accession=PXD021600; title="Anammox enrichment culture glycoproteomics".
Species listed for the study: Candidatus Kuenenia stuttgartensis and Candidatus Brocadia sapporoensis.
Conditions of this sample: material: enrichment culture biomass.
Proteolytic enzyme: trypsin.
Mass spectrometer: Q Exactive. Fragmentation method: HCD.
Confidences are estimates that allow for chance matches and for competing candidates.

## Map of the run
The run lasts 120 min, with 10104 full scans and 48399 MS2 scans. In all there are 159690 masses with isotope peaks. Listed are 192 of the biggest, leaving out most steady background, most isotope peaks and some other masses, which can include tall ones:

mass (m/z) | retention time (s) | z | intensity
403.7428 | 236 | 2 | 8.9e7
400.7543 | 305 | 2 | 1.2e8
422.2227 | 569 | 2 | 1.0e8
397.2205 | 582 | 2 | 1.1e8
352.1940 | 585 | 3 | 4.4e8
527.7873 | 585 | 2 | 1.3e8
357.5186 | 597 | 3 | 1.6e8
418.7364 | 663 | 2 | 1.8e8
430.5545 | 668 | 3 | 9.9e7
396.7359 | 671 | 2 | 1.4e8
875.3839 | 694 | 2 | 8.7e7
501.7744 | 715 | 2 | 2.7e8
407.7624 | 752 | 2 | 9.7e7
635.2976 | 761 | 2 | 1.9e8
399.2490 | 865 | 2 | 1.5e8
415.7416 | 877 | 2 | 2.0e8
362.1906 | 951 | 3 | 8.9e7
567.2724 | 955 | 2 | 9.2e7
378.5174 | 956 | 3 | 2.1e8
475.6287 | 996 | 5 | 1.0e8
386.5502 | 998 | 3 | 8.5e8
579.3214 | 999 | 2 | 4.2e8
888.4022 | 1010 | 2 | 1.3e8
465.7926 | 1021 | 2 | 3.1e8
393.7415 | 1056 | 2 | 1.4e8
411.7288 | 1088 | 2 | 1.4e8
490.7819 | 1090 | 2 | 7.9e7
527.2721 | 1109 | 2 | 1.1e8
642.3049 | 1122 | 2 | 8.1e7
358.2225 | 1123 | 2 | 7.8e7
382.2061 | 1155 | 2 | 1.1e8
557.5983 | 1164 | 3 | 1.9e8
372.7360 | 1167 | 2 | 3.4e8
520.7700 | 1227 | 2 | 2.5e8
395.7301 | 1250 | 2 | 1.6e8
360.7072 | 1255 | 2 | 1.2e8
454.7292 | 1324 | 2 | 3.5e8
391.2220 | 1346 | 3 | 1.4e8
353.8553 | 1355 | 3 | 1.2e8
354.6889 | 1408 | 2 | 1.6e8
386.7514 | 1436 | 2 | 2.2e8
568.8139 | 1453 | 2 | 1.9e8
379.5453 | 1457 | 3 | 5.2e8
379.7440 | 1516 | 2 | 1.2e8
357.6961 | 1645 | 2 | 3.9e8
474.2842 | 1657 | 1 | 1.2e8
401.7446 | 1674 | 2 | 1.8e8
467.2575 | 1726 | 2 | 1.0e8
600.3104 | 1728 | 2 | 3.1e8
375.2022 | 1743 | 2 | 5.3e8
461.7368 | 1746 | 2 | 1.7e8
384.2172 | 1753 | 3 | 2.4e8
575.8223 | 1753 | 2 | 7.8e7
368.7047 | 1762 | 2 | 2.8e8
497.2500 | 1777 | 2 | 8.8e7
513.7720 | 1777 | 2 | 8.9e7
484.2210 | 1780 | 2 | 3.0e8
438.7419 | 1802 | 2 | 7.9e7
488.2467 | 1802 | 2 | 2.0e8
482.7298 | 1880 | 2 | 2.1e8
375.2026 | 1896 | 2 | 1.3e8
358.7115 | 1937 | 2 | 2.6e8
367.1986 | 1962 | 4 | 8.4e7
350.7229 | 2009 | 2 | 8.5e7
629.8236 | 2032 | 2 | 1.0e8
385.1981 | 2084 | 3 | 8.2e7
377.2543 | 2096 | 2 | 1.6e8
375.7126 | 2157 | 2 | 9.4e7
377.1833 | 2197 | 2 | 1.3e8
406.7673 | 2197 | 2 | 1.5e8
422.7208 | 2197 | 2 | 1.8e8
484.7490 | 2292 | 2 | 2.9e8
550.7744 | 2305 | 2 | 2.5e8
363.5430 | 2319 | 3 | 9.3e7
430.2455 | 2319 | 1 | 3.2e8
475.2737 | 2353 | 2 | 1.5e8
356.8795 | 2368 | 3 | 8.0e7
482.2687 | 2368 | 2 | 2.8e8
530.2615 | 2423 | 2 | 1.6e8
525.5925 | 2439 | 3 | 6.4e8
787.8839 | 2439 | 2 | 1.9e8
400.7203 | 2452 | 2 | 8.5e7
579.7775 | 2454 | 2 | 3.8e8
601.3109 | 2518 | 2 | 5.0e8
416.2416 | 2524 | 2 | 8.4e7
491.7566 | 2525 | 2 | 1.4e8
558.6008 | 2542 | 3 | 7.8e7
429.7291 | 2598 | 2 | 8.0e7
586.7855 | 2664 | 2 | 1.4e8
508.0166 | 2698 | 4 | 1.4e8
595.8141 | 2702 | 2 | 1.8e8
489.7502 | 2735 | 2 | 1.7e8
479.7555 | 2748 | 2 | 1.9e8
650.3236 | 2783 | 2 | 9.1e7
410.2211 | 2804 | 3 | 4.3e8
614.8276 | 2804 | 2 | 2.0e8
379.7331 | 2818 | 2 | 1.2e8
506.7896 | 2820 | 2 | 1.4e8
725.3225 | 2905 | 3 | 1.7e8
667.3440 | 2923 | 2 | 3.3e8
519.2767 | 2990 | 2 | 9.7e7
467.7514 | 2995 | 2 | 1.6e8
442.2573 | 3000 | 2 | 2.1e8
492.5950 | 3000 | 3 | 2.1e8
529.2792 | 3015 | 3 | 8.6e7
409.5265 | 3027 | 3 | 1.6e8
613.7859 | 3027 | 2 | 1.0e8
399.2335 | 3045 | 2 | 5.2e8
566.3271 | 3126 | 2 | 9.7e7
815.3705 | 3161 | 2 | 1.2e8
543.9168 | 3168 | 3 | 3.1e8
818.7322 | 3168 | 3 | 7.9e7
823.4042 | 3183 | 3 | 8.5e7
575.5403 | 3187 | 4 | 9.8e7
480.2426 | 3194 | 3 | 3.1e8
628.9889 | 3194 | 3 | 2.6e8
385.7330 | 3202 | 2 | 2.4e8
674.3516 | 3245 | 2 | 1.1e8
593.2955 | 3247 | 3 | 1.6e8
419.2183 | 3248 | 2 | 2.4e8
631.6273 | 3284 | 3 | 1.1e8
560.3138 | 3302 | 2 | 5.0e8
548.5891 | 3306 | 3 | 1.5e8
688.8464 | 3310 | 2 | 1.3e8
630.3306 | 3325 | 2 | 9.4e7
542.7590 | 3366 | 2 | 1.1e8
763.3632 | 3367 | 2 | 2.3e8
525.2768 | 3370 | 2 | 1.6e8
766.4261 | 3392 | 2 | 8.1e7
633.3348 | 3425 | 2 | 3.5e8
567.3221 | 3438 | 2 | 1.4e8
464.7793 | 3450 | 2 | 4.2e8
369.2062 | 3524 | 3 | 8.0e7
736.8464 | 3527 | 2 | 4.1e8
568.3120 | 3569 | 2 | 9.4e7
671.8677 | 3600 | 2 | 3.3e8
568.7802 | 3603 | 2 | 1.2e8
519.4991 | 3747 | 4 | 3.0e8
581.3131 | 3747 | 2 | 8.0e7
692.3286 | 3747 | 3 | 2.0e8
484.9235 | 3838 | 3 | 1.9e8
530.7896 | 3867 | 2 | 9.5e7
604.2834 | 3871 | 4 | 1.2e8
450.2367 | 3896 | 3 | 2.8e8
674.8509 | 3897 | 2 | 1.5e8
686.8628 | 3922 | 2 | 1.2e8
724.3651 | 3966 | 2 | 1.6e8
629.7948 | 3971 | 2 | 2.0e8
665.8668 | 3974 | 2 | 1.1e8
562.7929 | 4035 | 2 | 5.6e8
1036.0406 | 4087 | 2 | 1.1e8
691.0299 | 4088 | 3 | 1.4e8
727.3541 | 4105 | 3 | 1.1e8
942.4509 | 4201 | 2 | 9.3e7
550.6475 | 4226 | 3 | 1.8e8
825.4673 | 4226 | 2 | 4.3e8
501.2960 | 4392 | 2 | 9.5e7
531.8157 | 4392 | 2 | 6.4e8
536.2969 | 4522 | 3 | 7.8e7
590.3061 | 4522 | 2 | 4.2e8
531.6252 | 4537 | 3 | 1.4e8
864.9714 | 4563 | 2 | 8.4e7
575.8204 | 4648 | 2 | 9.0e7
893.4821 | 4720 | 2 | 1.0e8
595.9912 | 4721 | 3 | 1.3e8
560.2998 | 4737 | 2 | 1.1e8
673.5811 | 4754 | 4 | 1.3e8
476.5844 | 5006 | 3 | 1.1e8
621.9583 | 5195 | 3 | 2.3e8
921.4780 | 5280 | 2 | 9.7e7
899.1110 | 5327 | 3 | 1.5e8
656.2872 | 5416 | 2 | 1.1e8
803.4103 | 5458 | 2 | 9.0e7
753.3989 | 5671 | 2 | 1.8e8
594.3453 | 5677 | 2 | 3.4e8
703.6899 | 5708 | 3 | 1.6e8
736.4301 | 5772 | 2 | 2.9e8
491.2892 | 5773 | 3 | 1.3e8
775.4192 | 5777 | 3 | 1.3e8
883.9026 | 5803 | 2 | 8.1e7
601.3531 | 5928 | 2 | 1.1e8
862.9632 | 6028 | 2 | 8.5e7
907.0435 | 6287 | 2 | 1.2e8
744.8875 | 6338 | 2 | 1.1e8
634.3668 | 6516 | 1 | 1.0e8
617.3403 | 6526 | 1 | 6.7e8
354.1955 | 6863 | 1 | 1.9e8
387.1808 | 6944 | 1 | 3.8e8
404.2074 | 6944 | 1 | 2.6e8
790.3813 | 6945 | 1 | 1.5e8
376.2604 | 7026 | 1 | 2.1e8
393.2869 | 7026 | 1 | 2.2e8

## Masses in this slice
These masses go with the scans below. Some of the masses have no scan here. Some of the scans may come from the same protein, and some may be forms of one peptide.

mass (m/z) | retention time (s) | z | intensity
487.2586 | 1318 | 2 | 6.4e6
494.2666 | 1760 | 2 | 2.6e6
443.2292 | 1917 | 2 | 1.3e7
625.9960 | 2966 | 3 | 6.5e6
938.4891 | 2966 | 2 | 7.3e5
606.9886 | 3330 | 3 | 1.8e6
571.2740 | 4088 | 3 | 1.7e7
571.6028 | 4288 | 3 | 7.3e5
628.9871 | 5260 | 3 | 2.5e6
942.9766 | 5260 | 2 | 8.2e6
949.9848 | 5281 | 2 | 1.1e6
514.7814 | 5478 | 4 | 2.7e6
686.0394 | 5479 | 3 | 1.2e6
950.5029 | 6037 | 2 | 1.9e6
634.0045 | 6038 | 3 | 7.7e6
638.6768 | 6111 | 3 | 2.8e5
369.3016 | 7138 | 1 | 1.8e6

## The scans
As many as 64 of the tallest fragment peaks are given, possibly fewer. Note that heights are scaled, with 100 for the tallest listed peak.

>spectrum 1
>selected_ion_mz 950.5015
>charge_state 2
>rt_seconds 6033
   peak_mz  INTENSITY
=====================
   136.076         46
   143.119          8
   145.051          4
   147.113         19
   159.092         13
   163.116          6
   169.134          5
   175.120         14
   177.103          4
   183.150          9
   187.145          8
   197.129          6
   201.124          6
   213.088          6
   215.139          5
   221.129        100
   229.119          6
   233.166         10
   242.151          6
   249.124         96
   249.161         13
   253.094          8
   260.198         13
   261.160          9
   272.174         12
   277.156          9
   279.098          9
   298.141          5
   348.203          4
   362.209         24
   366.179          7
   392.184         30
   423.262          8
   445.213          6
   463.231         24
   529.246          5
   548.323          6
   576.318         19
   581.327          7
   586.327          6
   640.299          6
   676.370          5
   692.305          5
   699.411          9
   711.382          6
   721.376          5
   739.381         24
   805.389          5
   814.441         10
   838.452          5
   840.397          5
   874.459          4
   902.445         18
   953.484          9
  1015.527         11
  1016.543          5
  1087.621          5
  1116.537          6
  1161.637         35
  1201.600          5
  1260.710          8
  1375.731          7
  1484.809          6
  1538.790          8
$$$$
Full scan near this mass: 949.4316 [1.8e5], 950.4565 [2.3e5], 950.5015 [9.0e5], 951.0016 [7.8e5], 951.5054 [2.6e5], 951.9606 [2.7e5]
Peak assignments: 147.11 (y1) | 260.20 (y2) | 423.26 (y3) | 586.33 (y4) | 699.41 (y5) | 814.44 (y6) | 1161.64 (y9) | 581.33 (y9^2) | 1260.71 (y10) | 1375.73 (y11) | 1538.79 (y12) | 249.12 (b2) | 362.21 (b3) | 640.30 (b5) | 1201.60 (b10) | 221.13 (a2) | 169.13 (internal-VP-28) | 197.13 (internal-VP) | 201.12 (internal-DL-28) | 229.12 (internal-DL) | 233.17 (internal-FL-28) | 249.16 (internal-LY-28) | 253.09 (internal-HD) | 261.16 (internal-FL) | 277.16 (internal-LY) | 279.10 (internal-YD) | 348.20 (internal-PLH) | 366.18 (internal-LHD) | 392.18 (internal-LYD) | 463.23 (internal-PLHD) | 529.25 (internal-HDLY) | 576.32 (internal-PLHDL) | 739.38 (internal-PLHDLY) | 136.08 (Imm-Y)
Best match: TFLYDVPLHDLYYLK
Probability: 0.99

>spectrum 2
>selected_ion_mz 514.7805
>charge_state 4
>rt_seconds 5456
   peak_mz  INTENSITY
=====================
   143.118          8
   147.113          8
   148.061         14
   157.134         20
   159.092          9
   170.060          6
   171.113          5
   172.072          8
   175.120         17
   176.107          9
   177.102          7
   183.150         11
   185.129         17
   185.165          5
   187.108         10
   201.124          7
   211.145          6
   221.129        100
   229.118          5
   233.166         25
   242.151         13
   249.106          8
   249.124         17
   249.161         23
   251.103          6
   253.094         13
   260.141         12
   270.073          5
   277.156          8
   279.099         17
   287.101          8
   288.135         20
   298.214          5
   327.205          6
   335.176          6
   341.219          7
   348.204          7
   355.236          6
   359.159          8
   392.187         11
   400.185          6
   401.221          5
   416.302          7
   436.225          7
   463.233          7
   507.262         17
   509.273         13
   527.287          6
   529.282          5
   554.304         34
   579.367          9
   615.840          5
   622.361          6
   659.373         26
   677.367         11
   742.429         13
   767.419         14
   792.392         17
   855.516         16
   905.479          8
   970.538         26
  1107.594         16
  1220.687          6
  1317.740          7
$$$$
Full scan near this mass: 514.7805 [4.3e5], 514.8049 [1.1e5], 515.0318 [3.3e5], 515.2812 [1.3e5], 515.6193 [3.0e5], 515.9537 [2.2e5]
Relative to scan 1, the neutral mass is about 156.10 Da heavier. Shared peaks include scan 1's b2. Moved by the same mass: that scan's y2 to 416.30 (y3 here), y3 to 579.37 (y4 here), y4 to 742.43 (y5 here), y5 to 855.52 (y6 here), y6 to 970.54 (y7 here).
Peak assignments: 175.12 (y1) | 416.30 (y3) | 579.37 (y4) | 742.43 (y5) | 855.52 (y6) | 970.54 (y7) | 1107.59 (y8) | 554.30 (y8^2) | 1220.69 (y9) | 1317.74 (y10) | 659.37 (y10^2) | 249.12 (b2) | 507.26 (b4-18) | 221.13 (a2) | 348.20 (internal-PLH) | 392.19 (internal-LYD) | 463.23 (internal-PLHD)
Best match: TFLYDVPLHDLYYLKR
Probability: 0.99
Probable co-eluting peptide: TGPATVIIDGIATGMK/3 at m/z 515.62, with 147.11 (y1) | 335.18 (y3) | 436.23 (y4) | 527.29 (b6) | 677.37 (y7) | 792.39 (y8) | 905.48 (y9)

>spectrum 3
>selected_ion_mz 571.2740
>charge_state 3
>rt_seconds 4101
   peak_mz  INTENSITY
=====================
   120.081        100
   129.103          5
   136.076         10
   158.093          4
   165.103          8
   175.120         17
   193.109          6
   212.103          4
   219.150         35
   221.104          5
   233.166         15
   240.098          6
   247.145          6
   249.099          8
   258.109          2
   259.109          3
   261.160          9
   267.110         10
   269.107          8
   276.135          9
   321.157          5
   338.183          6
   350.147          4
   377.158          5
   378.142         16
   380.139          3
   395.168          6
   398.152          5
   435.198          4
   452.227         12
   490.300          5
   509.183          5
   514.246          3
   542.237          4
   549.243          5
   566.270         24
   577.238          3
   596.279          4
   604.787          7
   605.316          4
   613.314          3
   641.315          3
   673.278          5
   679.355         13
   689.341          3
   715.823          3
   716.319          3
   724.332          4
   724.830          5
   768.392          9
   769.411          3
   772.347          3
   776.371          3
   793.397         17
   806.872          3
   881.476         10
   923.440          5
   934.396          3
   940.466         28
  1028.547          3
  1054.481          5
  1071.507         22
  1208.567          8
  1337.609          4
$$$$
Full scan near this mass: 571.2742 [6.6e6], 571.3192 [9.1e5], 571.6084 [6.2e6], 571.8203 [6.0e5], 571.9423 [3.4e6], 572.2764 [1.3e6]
Peak assignments: 175.12 (y1) | 338.18 (y2) | 452.23 (y3) | 566.27 (y4) | 679.36 (y5) | 793.40 (y6) | 940.47 (y7) | 1071.51 (y8) | 1208.57 (y9) | 604.79 (y9^2) | 1337.61 (y10) | 806.87 (y12^2) | 247.15 (b2) | 321.16 (b5^2) | 772.35 (b6) | 158.09 (y1-17) | 435.20 (y3-17) | 549.24 (y4-17) | 776.37 (y6-17) | 923.44 (y7-17) | 1054.48 (y8-17) | 596.28 (y9-17^2) | 724.33 (y11-18^2) | 724.83 (y11-17^2) | 219.15 (a2) | 240.10 (internal-QE-18) | 249.10 (internal-EH-18) | 258.11 (internal-QE) | 267.11 (internal-EH) | 269.11 (internal-HM) | 276.14 (internal-FQ) | 377.16 (internal-QEH-18) | 380.14 (internal-EHM-18) | 395.17 (internal-QEH) | 398.15 (internal-EHM) | 542.24 (internal-FQEH) | 120.08 (Imm-F) | 136.08 (Imm-Y)
Best match: VFQEHMFNLNNYR
Probability: 0.99
Probable co-eluting peptide: IFIYDTTLR/2 at m/z 571.32, with 261.16 (b2) | 490.30 (y4) | 768.39 (y6) | 881.48 (y7) | 1028.55 (y8)

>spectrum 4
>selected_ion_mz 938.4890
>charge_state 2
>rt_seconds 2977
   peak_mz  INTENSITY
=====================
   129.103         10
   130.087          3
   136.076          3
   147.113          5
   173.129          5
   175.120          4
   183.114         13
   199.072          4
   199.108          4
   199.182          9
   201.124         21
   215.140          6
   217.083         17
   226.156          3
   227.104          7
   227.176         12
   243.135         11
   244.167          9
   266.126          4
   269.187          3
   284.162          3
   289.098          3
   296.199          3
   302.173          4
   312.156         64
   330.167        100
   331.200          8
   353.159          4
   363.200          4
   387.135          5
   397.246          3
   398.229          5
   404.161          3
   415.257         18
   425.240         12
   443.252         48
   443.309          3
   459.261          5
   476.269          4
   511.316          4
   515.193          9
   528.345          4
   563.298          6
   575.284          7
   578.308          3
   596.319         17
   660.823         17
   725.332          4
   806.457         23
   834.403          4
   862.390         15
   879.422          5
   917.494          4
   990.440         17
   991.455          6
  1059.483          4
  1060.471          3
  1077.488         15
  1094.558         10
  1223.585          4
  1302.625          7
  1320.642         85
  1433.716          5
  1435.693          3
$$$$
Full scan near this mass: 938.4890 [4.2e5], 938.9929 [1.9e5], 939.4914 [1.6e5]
Peak assignments: 147.11 (y1) | 244.17 (y2) | 331.20 (y3) | 459.26 (y4) | 596.32 (y5) | 806.46 (y7) | 1094.56 (y9) | 1223.59 (y10) | 1320.64 (y11) | 660.82 (y11^2) | 1433.72 (y12) | 201.12 (b2) | 330.17 (b3) | 443.25 (b4) | 129.10 (y1-18) | 130.09 (y1-17) | 226.16 (y2-18) | 578.31 (y5-18) | 917.49 (y8-17) | 1302.63 (y11-18) | 183.11 (b2-18) | 312.16 (b3-18) | 425.24 (b4-18) | 173.13 (a2) | 302.17 (a3) | 415.26 (a4) | 199.07 (internal-SE-18) | 199.11 (internal-PE-28) | 199.18 (internal-LI-28) | 215.14 (internal-EL-28) | 217.08 (internal-SE) | 227.10 (internal-PE) | 227.18 (internal-LI) | 243.14 (internal-EL) | 266.13 (internal-HQ) | 289.10 (internal-C[+57.0215]Q) | 353.16 (internal-HQS) | 387.14 (internal-PEC[+57.0215]) | 515.19 (internal-PEC[+57.0215]Q) | 563.30 (internal-PIHQS) | 725.33 (internal-PEC[+57.0215]QPI)
Best match: ISELIPEC[+57.0215]QPIHQSPK
Probability: 0.99

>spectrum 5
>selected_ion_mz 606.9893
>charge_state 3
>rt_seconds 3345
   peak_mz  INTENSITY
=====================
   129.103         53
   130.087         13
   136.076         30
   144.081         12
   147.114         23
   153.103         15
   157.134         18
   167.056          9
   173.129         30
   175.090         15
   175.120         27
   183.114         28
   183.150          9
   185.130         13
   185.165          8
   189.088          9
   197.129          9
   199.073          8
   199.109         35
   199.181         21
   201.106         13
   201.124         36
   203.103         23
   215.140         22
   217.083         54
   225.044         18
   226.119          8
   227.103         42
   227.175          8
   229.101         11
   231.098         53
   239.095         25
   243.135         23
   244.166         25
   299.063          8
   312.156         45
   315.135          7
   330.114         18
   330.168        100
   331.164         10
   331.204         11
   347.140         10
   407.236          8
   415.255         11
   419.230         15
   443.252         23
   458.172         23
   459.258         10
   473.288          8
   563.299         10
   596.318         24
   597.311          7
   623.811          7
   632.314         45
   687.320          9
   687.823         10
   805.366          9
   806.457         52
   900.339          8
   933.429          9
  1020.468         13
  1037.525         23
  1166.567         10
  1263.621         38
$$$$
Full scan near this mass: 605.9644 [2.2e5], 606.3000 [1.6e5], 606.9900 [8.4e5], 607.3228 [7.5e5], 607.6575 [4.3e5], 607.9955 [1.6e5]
Compared with scan 4, the neutral mass is about 57.02 Da lighter. The peaks in common include scan 4's b2, b3, b4, y1, y2, y4, y5 and y7. Moved by the same mass, divided by the ion's charge: scan 4's y9 to 1037.53, y10 to 1166.57, y11 to 1263.62, y11^2 to 632.31.
Peak assignments: 147.11 (y1) | 244.17 (y2) | 459.26 (y4) | 596.32 (y5) | 806.46 (y7) | 1037.53 (y9) | 1166.57 (y10) | 1263.62 (y11) | 632.31 (y11^2) | 201.12 (b2) | 330.17 (b3) | 443.25 (b4) | 129.10 (y1-18) | 130.09 (y1-17) | 183.11 (b2-18) | 312.16 (b3-18) | 173.13 (a2) | 415.26 (a4) | 189.09 (internal-SE-28) | 199.07 (internal-SE-18) | 199.11 (internal-PE-28) | 199.18 (internal-LI-28) | 215.14 (internal-EL-28) | 217.08 (internal-SE) | 226.12 (internal-QP) | 227.10 (internal-PE) | 227.18 (internal-LI) | 243.14 (internal-EL) | 330.11 (internal-PEC) | 458.17 (internal-PECQ) | 563.30 (internal-PIHQS)
Best match: ISELIPECQPIHQSPK
Probability: 0.99

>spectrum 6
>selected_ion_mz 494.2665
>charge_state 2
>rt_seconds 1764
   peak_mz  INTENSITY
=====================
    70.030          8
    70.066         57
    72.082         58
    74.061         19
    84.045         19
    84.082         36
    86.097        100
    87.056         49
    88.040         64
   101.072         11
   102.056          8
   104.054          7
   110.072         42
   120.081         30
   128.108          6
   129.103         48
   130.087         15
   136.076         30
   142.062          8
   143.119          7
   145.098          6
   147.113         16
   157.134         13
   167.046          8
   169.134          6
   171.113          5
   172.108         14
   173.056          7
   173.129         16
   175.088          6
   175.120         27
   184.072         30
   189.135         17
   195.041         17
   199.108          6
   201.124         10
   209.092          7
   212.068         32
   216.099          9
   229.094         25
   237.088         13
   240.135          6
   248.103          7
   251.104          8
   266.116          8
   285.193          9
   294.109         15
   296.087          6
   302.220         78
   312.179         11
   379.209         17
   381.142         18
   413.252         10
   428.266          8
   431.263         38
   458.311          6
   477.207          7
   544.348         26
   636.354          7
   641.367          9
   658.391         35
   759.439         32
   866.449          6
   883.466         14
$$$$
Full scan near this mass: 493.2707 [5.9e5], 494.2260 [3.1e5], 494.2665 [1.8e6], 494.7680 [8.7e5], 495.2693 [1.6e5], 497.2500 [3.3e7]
Peak assignments: 189.14 (y1) | 302.22 (y2) | 431.26 (y3) | 544.35 (y4) | 658.39 (y5) | 759.44 (y6) | 229.09 (b2) | 172.11 (y1-17) | 285.19 (y2-17) | 413.25 (y3-18) | 641.37 (y5-17) | 212.07 (b2-17) | 87.06 (a1) | 74.06 (Imm-T) | 84.05 (Imm-E-18) | 86.10 (Imm-L/I) | 102.06 (Imm-E)
Best match: NNTNIELR[+14.0157]
Probability: 0.90

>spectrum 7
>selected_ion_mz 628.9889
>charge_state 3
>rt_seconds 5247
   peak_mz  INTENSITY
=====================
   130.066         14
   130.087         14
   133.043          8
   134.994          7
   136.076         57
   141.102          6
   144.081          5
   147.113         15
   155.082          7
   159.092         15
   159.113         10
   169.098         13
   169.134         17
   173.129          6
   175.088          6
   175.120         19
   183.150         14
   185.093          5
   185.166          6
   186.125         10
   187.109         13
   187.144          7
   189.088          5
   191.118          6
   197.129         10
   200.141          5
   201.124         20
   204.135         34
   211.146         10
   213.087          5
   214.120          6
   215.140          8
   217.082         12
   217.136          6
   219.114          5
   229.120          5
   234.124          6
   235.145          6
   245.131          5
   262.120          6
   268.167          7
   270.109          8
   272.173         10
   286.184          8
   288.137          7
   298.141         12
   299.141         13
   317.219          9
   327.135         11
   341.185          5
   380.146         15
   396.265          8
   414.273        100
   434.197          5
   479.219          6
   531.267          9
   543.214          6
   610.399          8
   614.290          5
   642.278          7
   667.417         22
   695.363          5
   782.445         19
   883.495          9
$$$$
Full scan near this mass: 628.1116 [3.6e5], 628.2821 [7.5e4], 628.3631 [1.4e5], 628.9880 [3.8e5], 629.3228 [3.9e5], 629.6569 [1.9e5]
Peak assignments: 147.11 (y1) | 204.14 (y2) | 317.22 (y3) | 159.11 (y3^2) | 414.27 (y4) | 610.40 (y6) | 667.42 (y7) | 782.45 (y8) | 883.50 (y9) | 187.11 (b2) | 479.22 (b4) | 642.28 (b5) | 130.09 (y1-17) | 186.13 (y2-18) | 396.27 (y4-18) | 695.36 (y13-17^2) | 169.10 (b2-18) | 298.14 (b3-18) | 155.08 (internal-GP) | 169.13 (internal-PV-28) | 183.15 (internal-PL-28) | 189.09 (internal-SE-28) | 197.13 (internal-PV) | 211.15 (internal-PL) | 214.12 (internal-VN) | 217.08 (internal-SE) | 234.12 (internal-NF-28) | 262.12 (internal-NF) | 268.17 (internal-PLG) | 270.11 (internal-DGP) | 299.14 (internal-YY-28) | 327.14 (internal-YY) | 380.15 (internal-SEY) | 543.21 (internal-SEYY) | 136.08 (Imm-Y)
Best match: VSEYYVNFTDGPVPLGK
Probability: 0.99

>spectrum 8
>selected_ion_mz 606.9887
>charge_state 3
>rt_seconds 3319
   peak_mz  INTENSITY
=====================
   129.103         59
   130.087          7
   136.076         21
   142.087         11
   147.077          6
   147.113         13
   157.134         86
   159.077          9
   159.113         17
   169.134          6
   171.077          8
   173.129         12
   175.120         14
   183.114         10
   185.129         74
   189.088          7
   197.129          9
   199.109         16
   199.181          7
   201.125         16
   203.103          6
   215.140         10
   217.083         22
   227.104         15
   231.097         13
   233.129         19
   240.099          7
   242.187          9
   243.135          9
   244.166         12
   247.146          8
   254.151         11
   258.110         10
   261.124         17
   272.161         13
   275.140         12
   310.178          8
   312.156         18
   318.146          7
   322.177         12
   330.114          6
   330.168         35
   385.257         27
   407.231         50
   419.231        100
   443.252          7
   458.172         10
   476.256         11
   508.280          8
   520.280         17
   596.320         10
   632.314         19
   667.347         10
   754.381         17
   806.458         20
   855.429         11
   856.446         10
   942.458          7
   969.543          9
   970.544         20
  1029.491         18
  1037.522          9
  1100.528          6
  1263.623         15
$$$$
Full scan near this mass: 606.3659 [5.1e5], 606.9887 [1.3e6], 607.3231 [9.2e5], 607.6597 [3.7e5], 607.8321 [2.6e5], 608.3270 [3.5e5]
Same precursor as scan 5 and at about the same time. Recurring here: scan 5's b4, y1, y2, y5, y7, y9, y11 and y11^2.
Peak assignments: 147.11 (y1) | 244.17 (y2) | 596.32 (y5) | 806.46 (y7) | 1037.52 (y9) | 1263.62 (y11) | 632.31 (y11^2) | 201.13 (b2) | 330.17 (b3) | 443.25 (b4) | 129.10 (y1-18) | 130.09 (y1-17) | 183.11 (b2-18) | 312.16 (b3-18) | 173.13 (a2)
Best match: ISELIPECQPIHQSPK
Probability: 0.99

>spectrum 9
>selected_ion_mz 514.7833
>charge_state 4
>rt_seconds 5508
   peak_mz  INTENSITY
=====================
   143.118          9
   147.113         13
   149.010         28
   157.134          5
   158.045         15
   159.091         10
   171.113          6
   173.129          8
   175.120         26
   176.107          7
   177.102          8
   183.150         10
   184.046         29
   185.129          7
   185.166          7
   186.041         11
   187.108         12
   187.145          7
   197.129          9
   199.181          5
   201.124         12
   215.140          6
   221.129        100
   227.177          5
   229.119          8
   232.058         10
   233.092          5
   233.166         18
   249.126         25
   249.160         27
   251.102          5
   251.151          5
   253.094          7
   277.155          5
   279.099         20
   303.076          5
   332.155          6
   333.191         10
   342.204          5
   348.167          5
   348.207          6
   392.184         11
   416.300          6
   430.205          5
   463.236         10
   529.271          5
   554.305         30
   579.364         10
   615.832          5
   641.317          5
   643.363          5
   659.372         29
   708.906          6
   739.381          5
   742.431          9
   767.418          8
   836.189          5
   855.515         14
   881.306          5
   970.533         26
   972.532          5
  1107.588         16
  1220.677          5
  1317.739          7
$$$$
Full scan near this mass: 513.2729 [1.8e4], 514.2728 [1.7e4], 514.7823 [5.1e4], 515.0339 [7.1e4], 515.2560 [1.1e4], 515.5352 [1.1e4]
Same precursor as scan 2. Shared peaks include that scan's y5, y6, y7, y8, y8^2, y9, y10 and y10^2.
Peak assignments: 175.12 (y1) | 416.30 (y3) | 579.36 (y4) | 742.43 (y5) | 855.52 (y6) | 970.53 (y7) | 1107.59 (y8) | 554.31 (y8^2) | 1220.68 (y9) | 1317.74 (y10) | 659.37 (y10^2) | 708.91 (y11^2) | 249.13 (b2) | 221.13 (a2) | 197.13 (internal-VP) | 201.12 (internal-DL-28) | 229.12 (internal-DL) | 249.16 (internal-LY-28) | 251.10 (internal-YD-28) | 251.15 (internal-LH) | 253.09 (internal-HD) | 277.16 (internal-LY) | 279.10 (internal-YD) | 348.21 (internal-PLH) | 392.18 (internal-LYD) | 739.38 (internal-PLHDLY)
Best match: TFLYDVPLHDLYYLKR
Probability: 0.90

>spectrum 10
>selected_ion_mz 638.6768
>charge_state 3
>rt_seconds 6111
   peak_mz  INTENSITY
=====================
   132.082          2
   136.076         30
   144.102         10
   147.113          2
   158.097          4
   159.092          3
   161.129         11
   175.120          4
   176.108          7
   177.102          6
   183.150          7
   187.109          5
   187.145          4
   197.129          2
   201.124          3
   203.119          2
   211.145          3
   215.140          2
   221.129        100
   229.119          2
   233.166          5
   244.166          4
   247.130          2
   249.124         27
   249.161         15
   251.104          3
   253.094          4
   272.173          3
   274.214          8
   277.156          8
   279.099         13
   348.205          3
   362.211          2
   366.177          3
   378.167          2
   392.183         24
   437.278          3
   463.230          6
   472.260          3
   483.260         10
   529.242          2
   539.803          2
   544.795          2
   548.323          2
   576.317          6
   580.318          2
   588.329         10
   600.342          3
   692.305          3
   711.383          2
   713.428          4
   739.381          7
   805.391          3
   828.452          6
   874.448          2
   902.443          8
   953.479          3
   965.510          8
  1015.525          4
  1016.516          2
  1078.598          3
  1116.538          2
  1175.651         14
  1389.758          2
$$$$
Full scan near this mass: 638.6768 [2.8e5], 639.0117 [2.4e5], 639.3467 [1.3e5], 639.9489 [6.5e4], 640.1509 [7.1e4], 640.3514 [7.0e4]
Peak assignments: no assignments
Best match: no reliable match

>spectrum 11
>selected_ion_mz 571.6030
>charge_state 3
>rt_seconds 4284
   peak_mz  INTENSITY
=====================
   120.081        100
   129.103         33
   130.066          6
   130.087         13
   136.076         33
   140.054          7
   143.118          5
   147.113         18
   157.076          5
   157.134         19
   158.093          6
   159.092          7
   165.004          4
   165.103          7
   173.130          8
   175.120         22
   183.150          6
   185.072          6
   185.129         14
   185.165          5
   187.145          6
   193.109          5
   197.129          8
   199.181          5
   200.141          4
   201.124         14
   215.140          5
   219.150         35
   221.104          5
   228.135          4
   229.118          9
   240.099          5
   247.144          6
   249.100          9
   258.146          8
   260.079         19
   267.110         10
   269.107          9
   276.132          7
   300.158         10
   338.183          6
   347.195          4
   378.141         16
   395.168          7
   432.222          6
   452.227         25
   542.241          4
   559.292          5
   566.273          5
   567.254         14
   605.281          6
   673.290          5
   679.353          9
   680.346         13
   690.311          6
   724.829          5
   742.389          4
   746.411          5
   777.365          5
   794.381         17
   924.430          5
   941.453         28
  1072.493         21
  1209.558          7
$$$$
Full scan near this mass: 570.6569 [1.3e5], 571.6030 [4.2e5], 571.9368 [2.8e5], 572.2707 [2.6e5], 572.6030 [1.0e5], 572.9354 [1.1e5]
Compared with scan 3, the neutral mass is about 0.99 Da heavier. Shared peaks include scan 3's b2, y1, y2 and y3. Moved by the same mass: that scan's y4 to 567.25, y5 to 680.35, y6 to 794.38, y7 to 941.45, y8 to 1072.49.
Peak assignments: 175.12 (y1) | 338.18 (y2) | 452.23 (y3) | 567.25 (y4) | 680.35 (y5) | 794.38 (y6) | 941.45 (y7) | 1072.49 (y8) | 1209.56 (y9) | 605.28 (y9^2) | 247.14 (b2) | 158.09 (y1-17) | 777.37 (y6-17) | 924.43 (y7-17) | 724.83 (y11-18^2) | 219.15 (a2) | 200.14 (internal-NL-28) | 201.12 (internal-LN[+0.9840]-28) | 228.14 (internal-NL) | 229.12 (internal-LN[+0.9840]) | 249.10 (internal-EH-18) | 267.11 (internal-EH) | 269.11 (internal-HM) | 395.17 (internal-QEH) | 542.24 (internal-FQEH) | 120.08 (Imm-F) | 136.08 (Imm-Y)
Best match: VFQEHMFNLN[+0.9840]NYR
Probability: 0.90
Competing matches: VFQEHMFN[+0.9840]LNNYR (0.05)
The peaks do not settle the modification site.

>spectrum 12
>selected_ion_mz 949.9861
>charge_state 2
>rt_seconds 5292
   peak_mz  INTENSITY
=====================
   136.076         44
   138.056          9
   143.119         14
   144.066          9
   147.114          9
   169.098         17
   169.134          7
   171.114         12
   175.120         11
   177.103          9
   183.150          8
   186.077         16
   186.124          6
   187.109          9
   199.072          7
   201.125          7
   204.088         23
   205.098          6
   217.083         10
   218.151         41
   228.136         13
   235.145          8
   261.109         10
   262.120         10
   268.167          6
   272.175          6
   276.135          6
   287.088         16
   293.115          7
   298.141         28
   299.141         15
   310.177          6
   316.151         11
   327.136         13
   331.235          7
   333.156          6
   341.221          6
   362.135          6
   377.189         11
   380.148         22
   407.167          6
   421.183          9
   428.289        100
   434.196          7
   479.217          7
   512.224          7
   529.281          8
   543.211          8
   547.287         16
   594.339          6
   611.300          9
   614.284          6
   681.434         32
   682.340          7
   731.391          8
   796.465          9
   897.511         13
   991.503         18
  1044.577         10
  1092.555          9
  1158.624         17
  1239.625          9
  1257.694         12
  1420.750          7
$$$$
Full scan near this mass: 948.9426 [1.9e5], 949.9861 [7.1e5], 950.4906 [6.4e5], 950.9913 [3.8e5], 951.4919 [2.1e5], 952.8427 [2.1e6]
Peak assignments: no assignments
Best match: not identified

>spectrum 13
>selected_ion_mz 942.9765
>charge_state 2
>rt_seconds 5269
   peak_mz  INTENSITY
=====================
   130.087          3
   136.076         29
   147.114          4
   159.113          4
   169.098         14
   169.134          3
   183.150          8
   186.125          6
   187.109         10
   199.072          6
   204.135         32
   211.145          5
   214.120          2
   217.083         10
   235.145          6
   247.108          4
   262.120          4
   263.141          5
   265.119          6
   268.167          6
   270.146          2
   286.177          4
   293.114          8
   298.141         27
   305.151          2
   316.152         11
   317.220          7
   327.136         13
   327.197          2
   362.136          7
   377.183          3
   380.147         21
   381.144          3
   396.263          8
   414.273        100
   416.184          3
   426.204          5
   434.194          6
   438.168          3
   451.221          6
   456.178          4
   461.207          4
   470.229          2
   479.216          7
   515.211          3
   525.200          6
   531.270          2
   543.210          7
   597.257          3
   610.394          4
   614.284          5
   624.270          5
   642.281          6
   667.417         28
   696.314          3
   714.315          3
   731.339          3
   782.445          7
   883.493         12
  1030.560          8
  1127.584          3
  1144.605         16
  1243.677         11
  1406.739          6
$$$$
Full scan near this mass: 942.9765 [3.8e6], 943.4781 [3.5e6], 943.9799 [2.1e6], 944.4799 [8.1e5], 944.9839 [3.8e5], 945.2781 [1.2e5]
Same neutral mass as scan 7, at another charge and at about the same time. The peaks in common include that scan's y1, y2, y3, y4, y6, y7, y8 and y9.
Peak assignments: 147.11 (y1) | 204.14 (y2) | 317.22 (y3) | 414.27 (y4) | 610.39 (y6) | 667.42 (y7) | 782.45 (y8) | 883.49 (y9) | 1030.56 (y10) | 1144.61 (y11) | 1243.68 (y12) | 1406.74 (y13) | 187.11 (b2) | 316.15 (b3) | 479.22 (b4) | 642.28 (b5) | 130.09 (y1-17) | 186.13 (y2-18) | 396.26 (y4-18) | 1127.58 (y11-17) | 169.10 (b2-18) | 298.14 (b3-18) | 461.21 (b4-18) | 624.27 (b5-18) | 159.11 (a2) | 451.22 (a4) | 614.28 (a5) | 183.15 (internal-PL-28) | 199.07 (internal-SE-18) | 211.15 (internal-PL) | 214.12 (internal-VN) | 217.08 (internal-SE) | 235.15 (internal-YV-28) | 262.12 (internal-NF) | 263.14 (internal-YV) | 265.12 (internal-EY-28) | 268.17 (internal-PLG) | 293.11 (internal-EY) | 327.14 (internal-YY) | 362.14 (internal-SEY-18) | 377.18 (internal-YVN) | 380.15 (internal-SEY) | 426.20 (internal-YYV) | 438.17 (internal-EYY-18) | 456.18 (internal-EYY) | 543.21 (internal-SEYY) | 136.08 (Imm-Y)
Best match: VSEYYVNFTDGPVPLGK
Probability: 0.99

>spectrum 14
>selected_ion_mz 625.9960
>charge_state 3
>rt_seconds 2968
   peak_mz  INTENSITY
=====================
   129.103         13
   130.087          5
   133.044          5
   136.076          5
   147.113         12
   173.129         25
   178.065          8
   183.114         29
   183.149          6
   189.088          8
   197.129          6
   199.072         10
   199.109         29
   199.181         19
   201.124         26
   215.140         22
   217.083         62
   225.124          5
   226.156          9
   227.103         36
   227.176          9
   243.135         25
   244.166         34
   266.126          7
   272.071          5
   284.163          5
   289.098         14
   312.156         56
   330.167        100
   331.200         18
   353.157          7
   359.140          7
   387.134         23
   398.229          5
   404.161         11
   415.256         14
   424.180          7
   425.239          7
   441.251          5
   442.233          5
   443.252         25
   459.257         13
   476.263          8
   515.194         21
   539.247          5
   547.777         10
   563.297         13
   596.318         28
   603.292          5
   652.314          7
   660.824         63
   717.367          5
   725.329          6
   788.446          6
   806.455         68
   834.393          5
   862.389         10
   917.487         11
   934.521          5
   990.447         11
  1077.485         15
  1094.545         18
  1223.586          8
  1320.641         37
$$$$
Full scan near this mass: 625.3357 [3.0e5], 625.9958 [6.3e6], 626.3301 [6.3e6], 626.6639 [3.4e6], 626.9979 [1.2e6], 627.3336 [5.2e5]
The same neutral mass as scan 4, in a different charge state and at about the same time. The peaks in common include that scan's y3, y4, y5, y7, y9, y10, y11 and y11^2.
Peak assignments: 147.11 (y1) | 244.17 (y2) | 331.20 (y3) | 459.26 (y4) | 596.32 (y5) | 806.46 (y7) | 934.52 (y8) | 1094.55 (y9) | 547.78 (y9^2) | 1223.59 (y10) | 1320.64 (y11) | 660.82 (y11^2) | 717.37 (y12^2) | 201.12 (b2) | 330.17 (b3) | 443.25 (b4) | 129.10 (y1-18) | 130.09 (y1-17) | 226.16 (y2-18) | 441.25 (y4-18) | 442.23 (y4-17) | 788.45 (y7-18) | 917.49 (y8-17) | 603.29 (y10-18^2) | 652.31 (y11-17^2) | 183.11 (b2-18) | 312.16 (b3-18) | 425.24 (b4-18) | 173.13 (a2) | 415.26 (a4) | 189.09 (internal-SE-28) | 199.07 (internal-SE-18) | 199.11 (internal-PE-28) | 199.18 (internal-LI-28) | 215.14 (internal-EL-28) | 217.08 (internal-SE) | 225.12 (internal-EL-18) | 227.10 (internal-PE) | 227.18 (internal-LI) | 243.14 (internal-EL) | 266.13 (internal-HQ) | 289.10 (internal-C[+57.0215]Q) | 353.16 (internal-HQS) | 387.13 (internal-PEC[+57.0215]) | 476.26 (internal-QPIH) | 515.19 (internal-PEC[+57.0215]Q) | 563.30 (internal-PIHQS) | 725.33 (internal-PEC[+57.0215]QPI) | 133.04 (Imm-C(cam))
Best match: ISELIPEC[+57.0215]QPIHQSPK
Probability: 0.99

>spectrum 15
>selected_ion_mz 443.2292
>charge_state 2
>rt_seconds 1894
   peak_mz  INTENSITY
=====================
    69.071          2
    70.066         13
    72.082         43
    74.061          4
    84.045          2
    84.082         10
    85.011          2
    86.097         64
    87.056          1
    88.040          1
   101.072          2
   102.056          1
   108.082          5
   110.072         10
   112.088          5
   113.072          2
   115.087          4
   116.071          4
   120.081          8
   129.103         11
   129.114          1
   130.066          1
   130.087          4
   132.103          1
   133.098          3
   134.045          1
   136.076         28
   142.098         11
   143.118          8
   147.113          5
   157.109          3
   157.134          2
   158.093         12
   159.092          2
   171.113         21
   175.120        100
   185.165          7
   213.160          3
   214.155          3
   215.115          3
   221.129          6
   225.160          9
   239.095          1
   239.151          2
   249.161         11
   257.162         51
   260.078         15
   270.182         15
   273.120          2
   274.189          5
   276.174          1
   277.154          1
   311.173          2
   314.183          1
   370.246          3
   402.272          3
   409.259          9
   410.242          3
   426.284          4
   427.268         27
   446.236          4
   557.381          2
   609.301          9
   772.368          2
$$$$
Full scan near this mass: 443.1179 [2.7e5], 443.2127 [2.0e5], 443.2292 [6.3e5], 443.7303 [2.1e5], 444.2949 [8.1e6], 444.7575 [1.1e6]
Peak assignments: 175.12 (y1) | 446.24 (y4) | 609.30 (y5) | 772.37 (y6) | 277.15 (b2) | 157.11 (y1-18) | 158.09 (y1-17) | 273.12 (y2-17) | 249.16 (a2) | 72.08 (Imm-V) | 86.10 (Imm-L/I) | 88.04 (Imm-D) | 112.09 (Imm-R-17) | 129.11 (Imm-R) | 136.08 (Imm-Y)
Best match: IYYGVDR
Probability: 0.50
Competing matches: none of these (0.50)

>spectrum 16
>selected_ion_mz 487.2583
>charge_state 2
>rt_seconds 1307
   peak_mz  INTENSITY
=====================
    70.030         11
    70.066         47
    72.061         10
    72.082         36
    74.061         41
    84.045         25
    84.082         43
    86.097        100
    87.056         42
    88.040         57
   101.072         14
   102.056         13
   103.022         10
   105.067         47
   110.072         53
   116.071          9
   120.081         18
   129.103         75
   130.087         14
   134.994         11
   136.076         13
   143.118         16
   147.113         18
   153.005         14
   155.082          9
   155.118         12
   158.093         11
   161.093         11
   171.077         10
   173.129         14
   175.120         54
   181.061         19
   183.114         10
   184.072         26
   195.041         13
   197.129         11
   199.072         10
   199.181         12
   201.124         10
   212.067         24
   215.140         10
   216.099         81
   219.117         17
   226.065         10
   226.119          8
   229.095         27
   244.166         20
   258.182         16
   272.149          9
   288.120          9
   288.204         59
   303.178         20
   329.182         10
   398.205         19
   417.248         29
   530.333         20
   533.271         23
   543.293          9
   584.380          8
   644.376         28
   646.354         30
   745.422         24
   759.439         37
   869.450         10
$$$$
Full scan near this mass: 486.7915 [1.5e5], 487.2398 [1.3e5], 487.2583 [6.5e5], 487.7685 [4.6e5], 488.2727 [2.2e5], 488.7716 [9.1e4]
Compared with scan 6, this peptide measures about 14.02 Da lighter. The peaks in common include scan 6's b2. Moved by the same mass: scan 6's y1 to 175.12, y2 to 288.20, y3 to 417.25, y4 to 530.33, y5 to 644.38.
Peak assignments: 175.12 (y1) | 288.20 (y2) | 417.25 (y3) | 530.33 (y4) | 644.38 (y5) | 745.42 (y6) | 229.10 (b2) | 158.09 (y1-17) | 212.07 (b2-17) | 87.06 (a1) | 329.18 (internal-TNI) | 74.06 (Imm-T) | 84.05 (Imm-E-18) | 86.10 (Imm-L/I) | 102.06 (Imm-E)
Best match: NNTNIELR
Probability: 0.99

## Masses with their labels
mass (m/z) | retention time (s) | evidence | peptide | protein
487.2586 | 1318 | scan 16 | NNTNIELR | Exported protein (Q1Q303)
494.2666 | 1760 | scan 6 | NNTNIELR[+14.0157] | Exported protein (Q1Q303)
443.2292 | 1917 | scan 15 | IYYGVDR (only a guess) | Exported protein (Q1Q303), if the peptide is right
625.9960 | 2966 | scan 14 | ISELIPEC[+57.0215]QPIHQSPK | Exported protein (Q1Q303)
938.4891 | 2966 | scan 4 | ISELIPEC[+57.0215]QPIHQSPK | Exported protein (Q1Q303)
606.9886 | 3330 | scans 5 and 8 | ISELIPECQPIHQSPK | Exported protein (Q1Q303)
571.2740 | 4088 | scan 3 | VFQEHMFNLNNYR | Exported protein (Q1Q303)
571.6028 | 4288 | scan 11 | VFQEHMFNLN[+0.9840]NYR (site uncertain) | Exported protein (Q1Q303)
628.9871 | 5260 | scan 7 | VSEYYVNFTDGPVPLGK | Exported protein (Q1Q303)
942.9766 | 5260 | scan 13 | VSEYYVNFTDGPVPLGK | Exported protein (Q1Q303)
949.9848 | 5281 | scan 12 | not assigned | -
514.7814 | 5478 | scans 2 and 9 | TFLYDVPLHDLYYLKR | Exported protein (Q1Q303)
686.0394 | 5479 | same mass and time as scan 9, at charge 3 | TFLYDVPLHDLYYLKR | Exported protein (Q1Q303)
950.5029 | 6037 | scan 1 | TFLYDVPLHDLYYLK | Exported protein (Q1Q303)
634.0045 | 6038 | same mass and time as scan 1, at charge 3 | TFLYDVPLHDLYYLK | Exported protein (Q1Q303)
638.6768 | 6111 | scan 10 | not assigned | -
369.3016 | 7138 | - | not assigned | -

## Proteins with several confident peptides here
- Scans 1, 2, 3, 4, 5, 6, 7, 8, 9, 11, 13, 14 and 16: 6 peptides of Exported protein (KsCSTR_21230, Q1Q303, Kuenenia stuttgartiensis). These scans cover residues 77-100 and 116-161 of its 242 residues. Scan 15 may belong here too.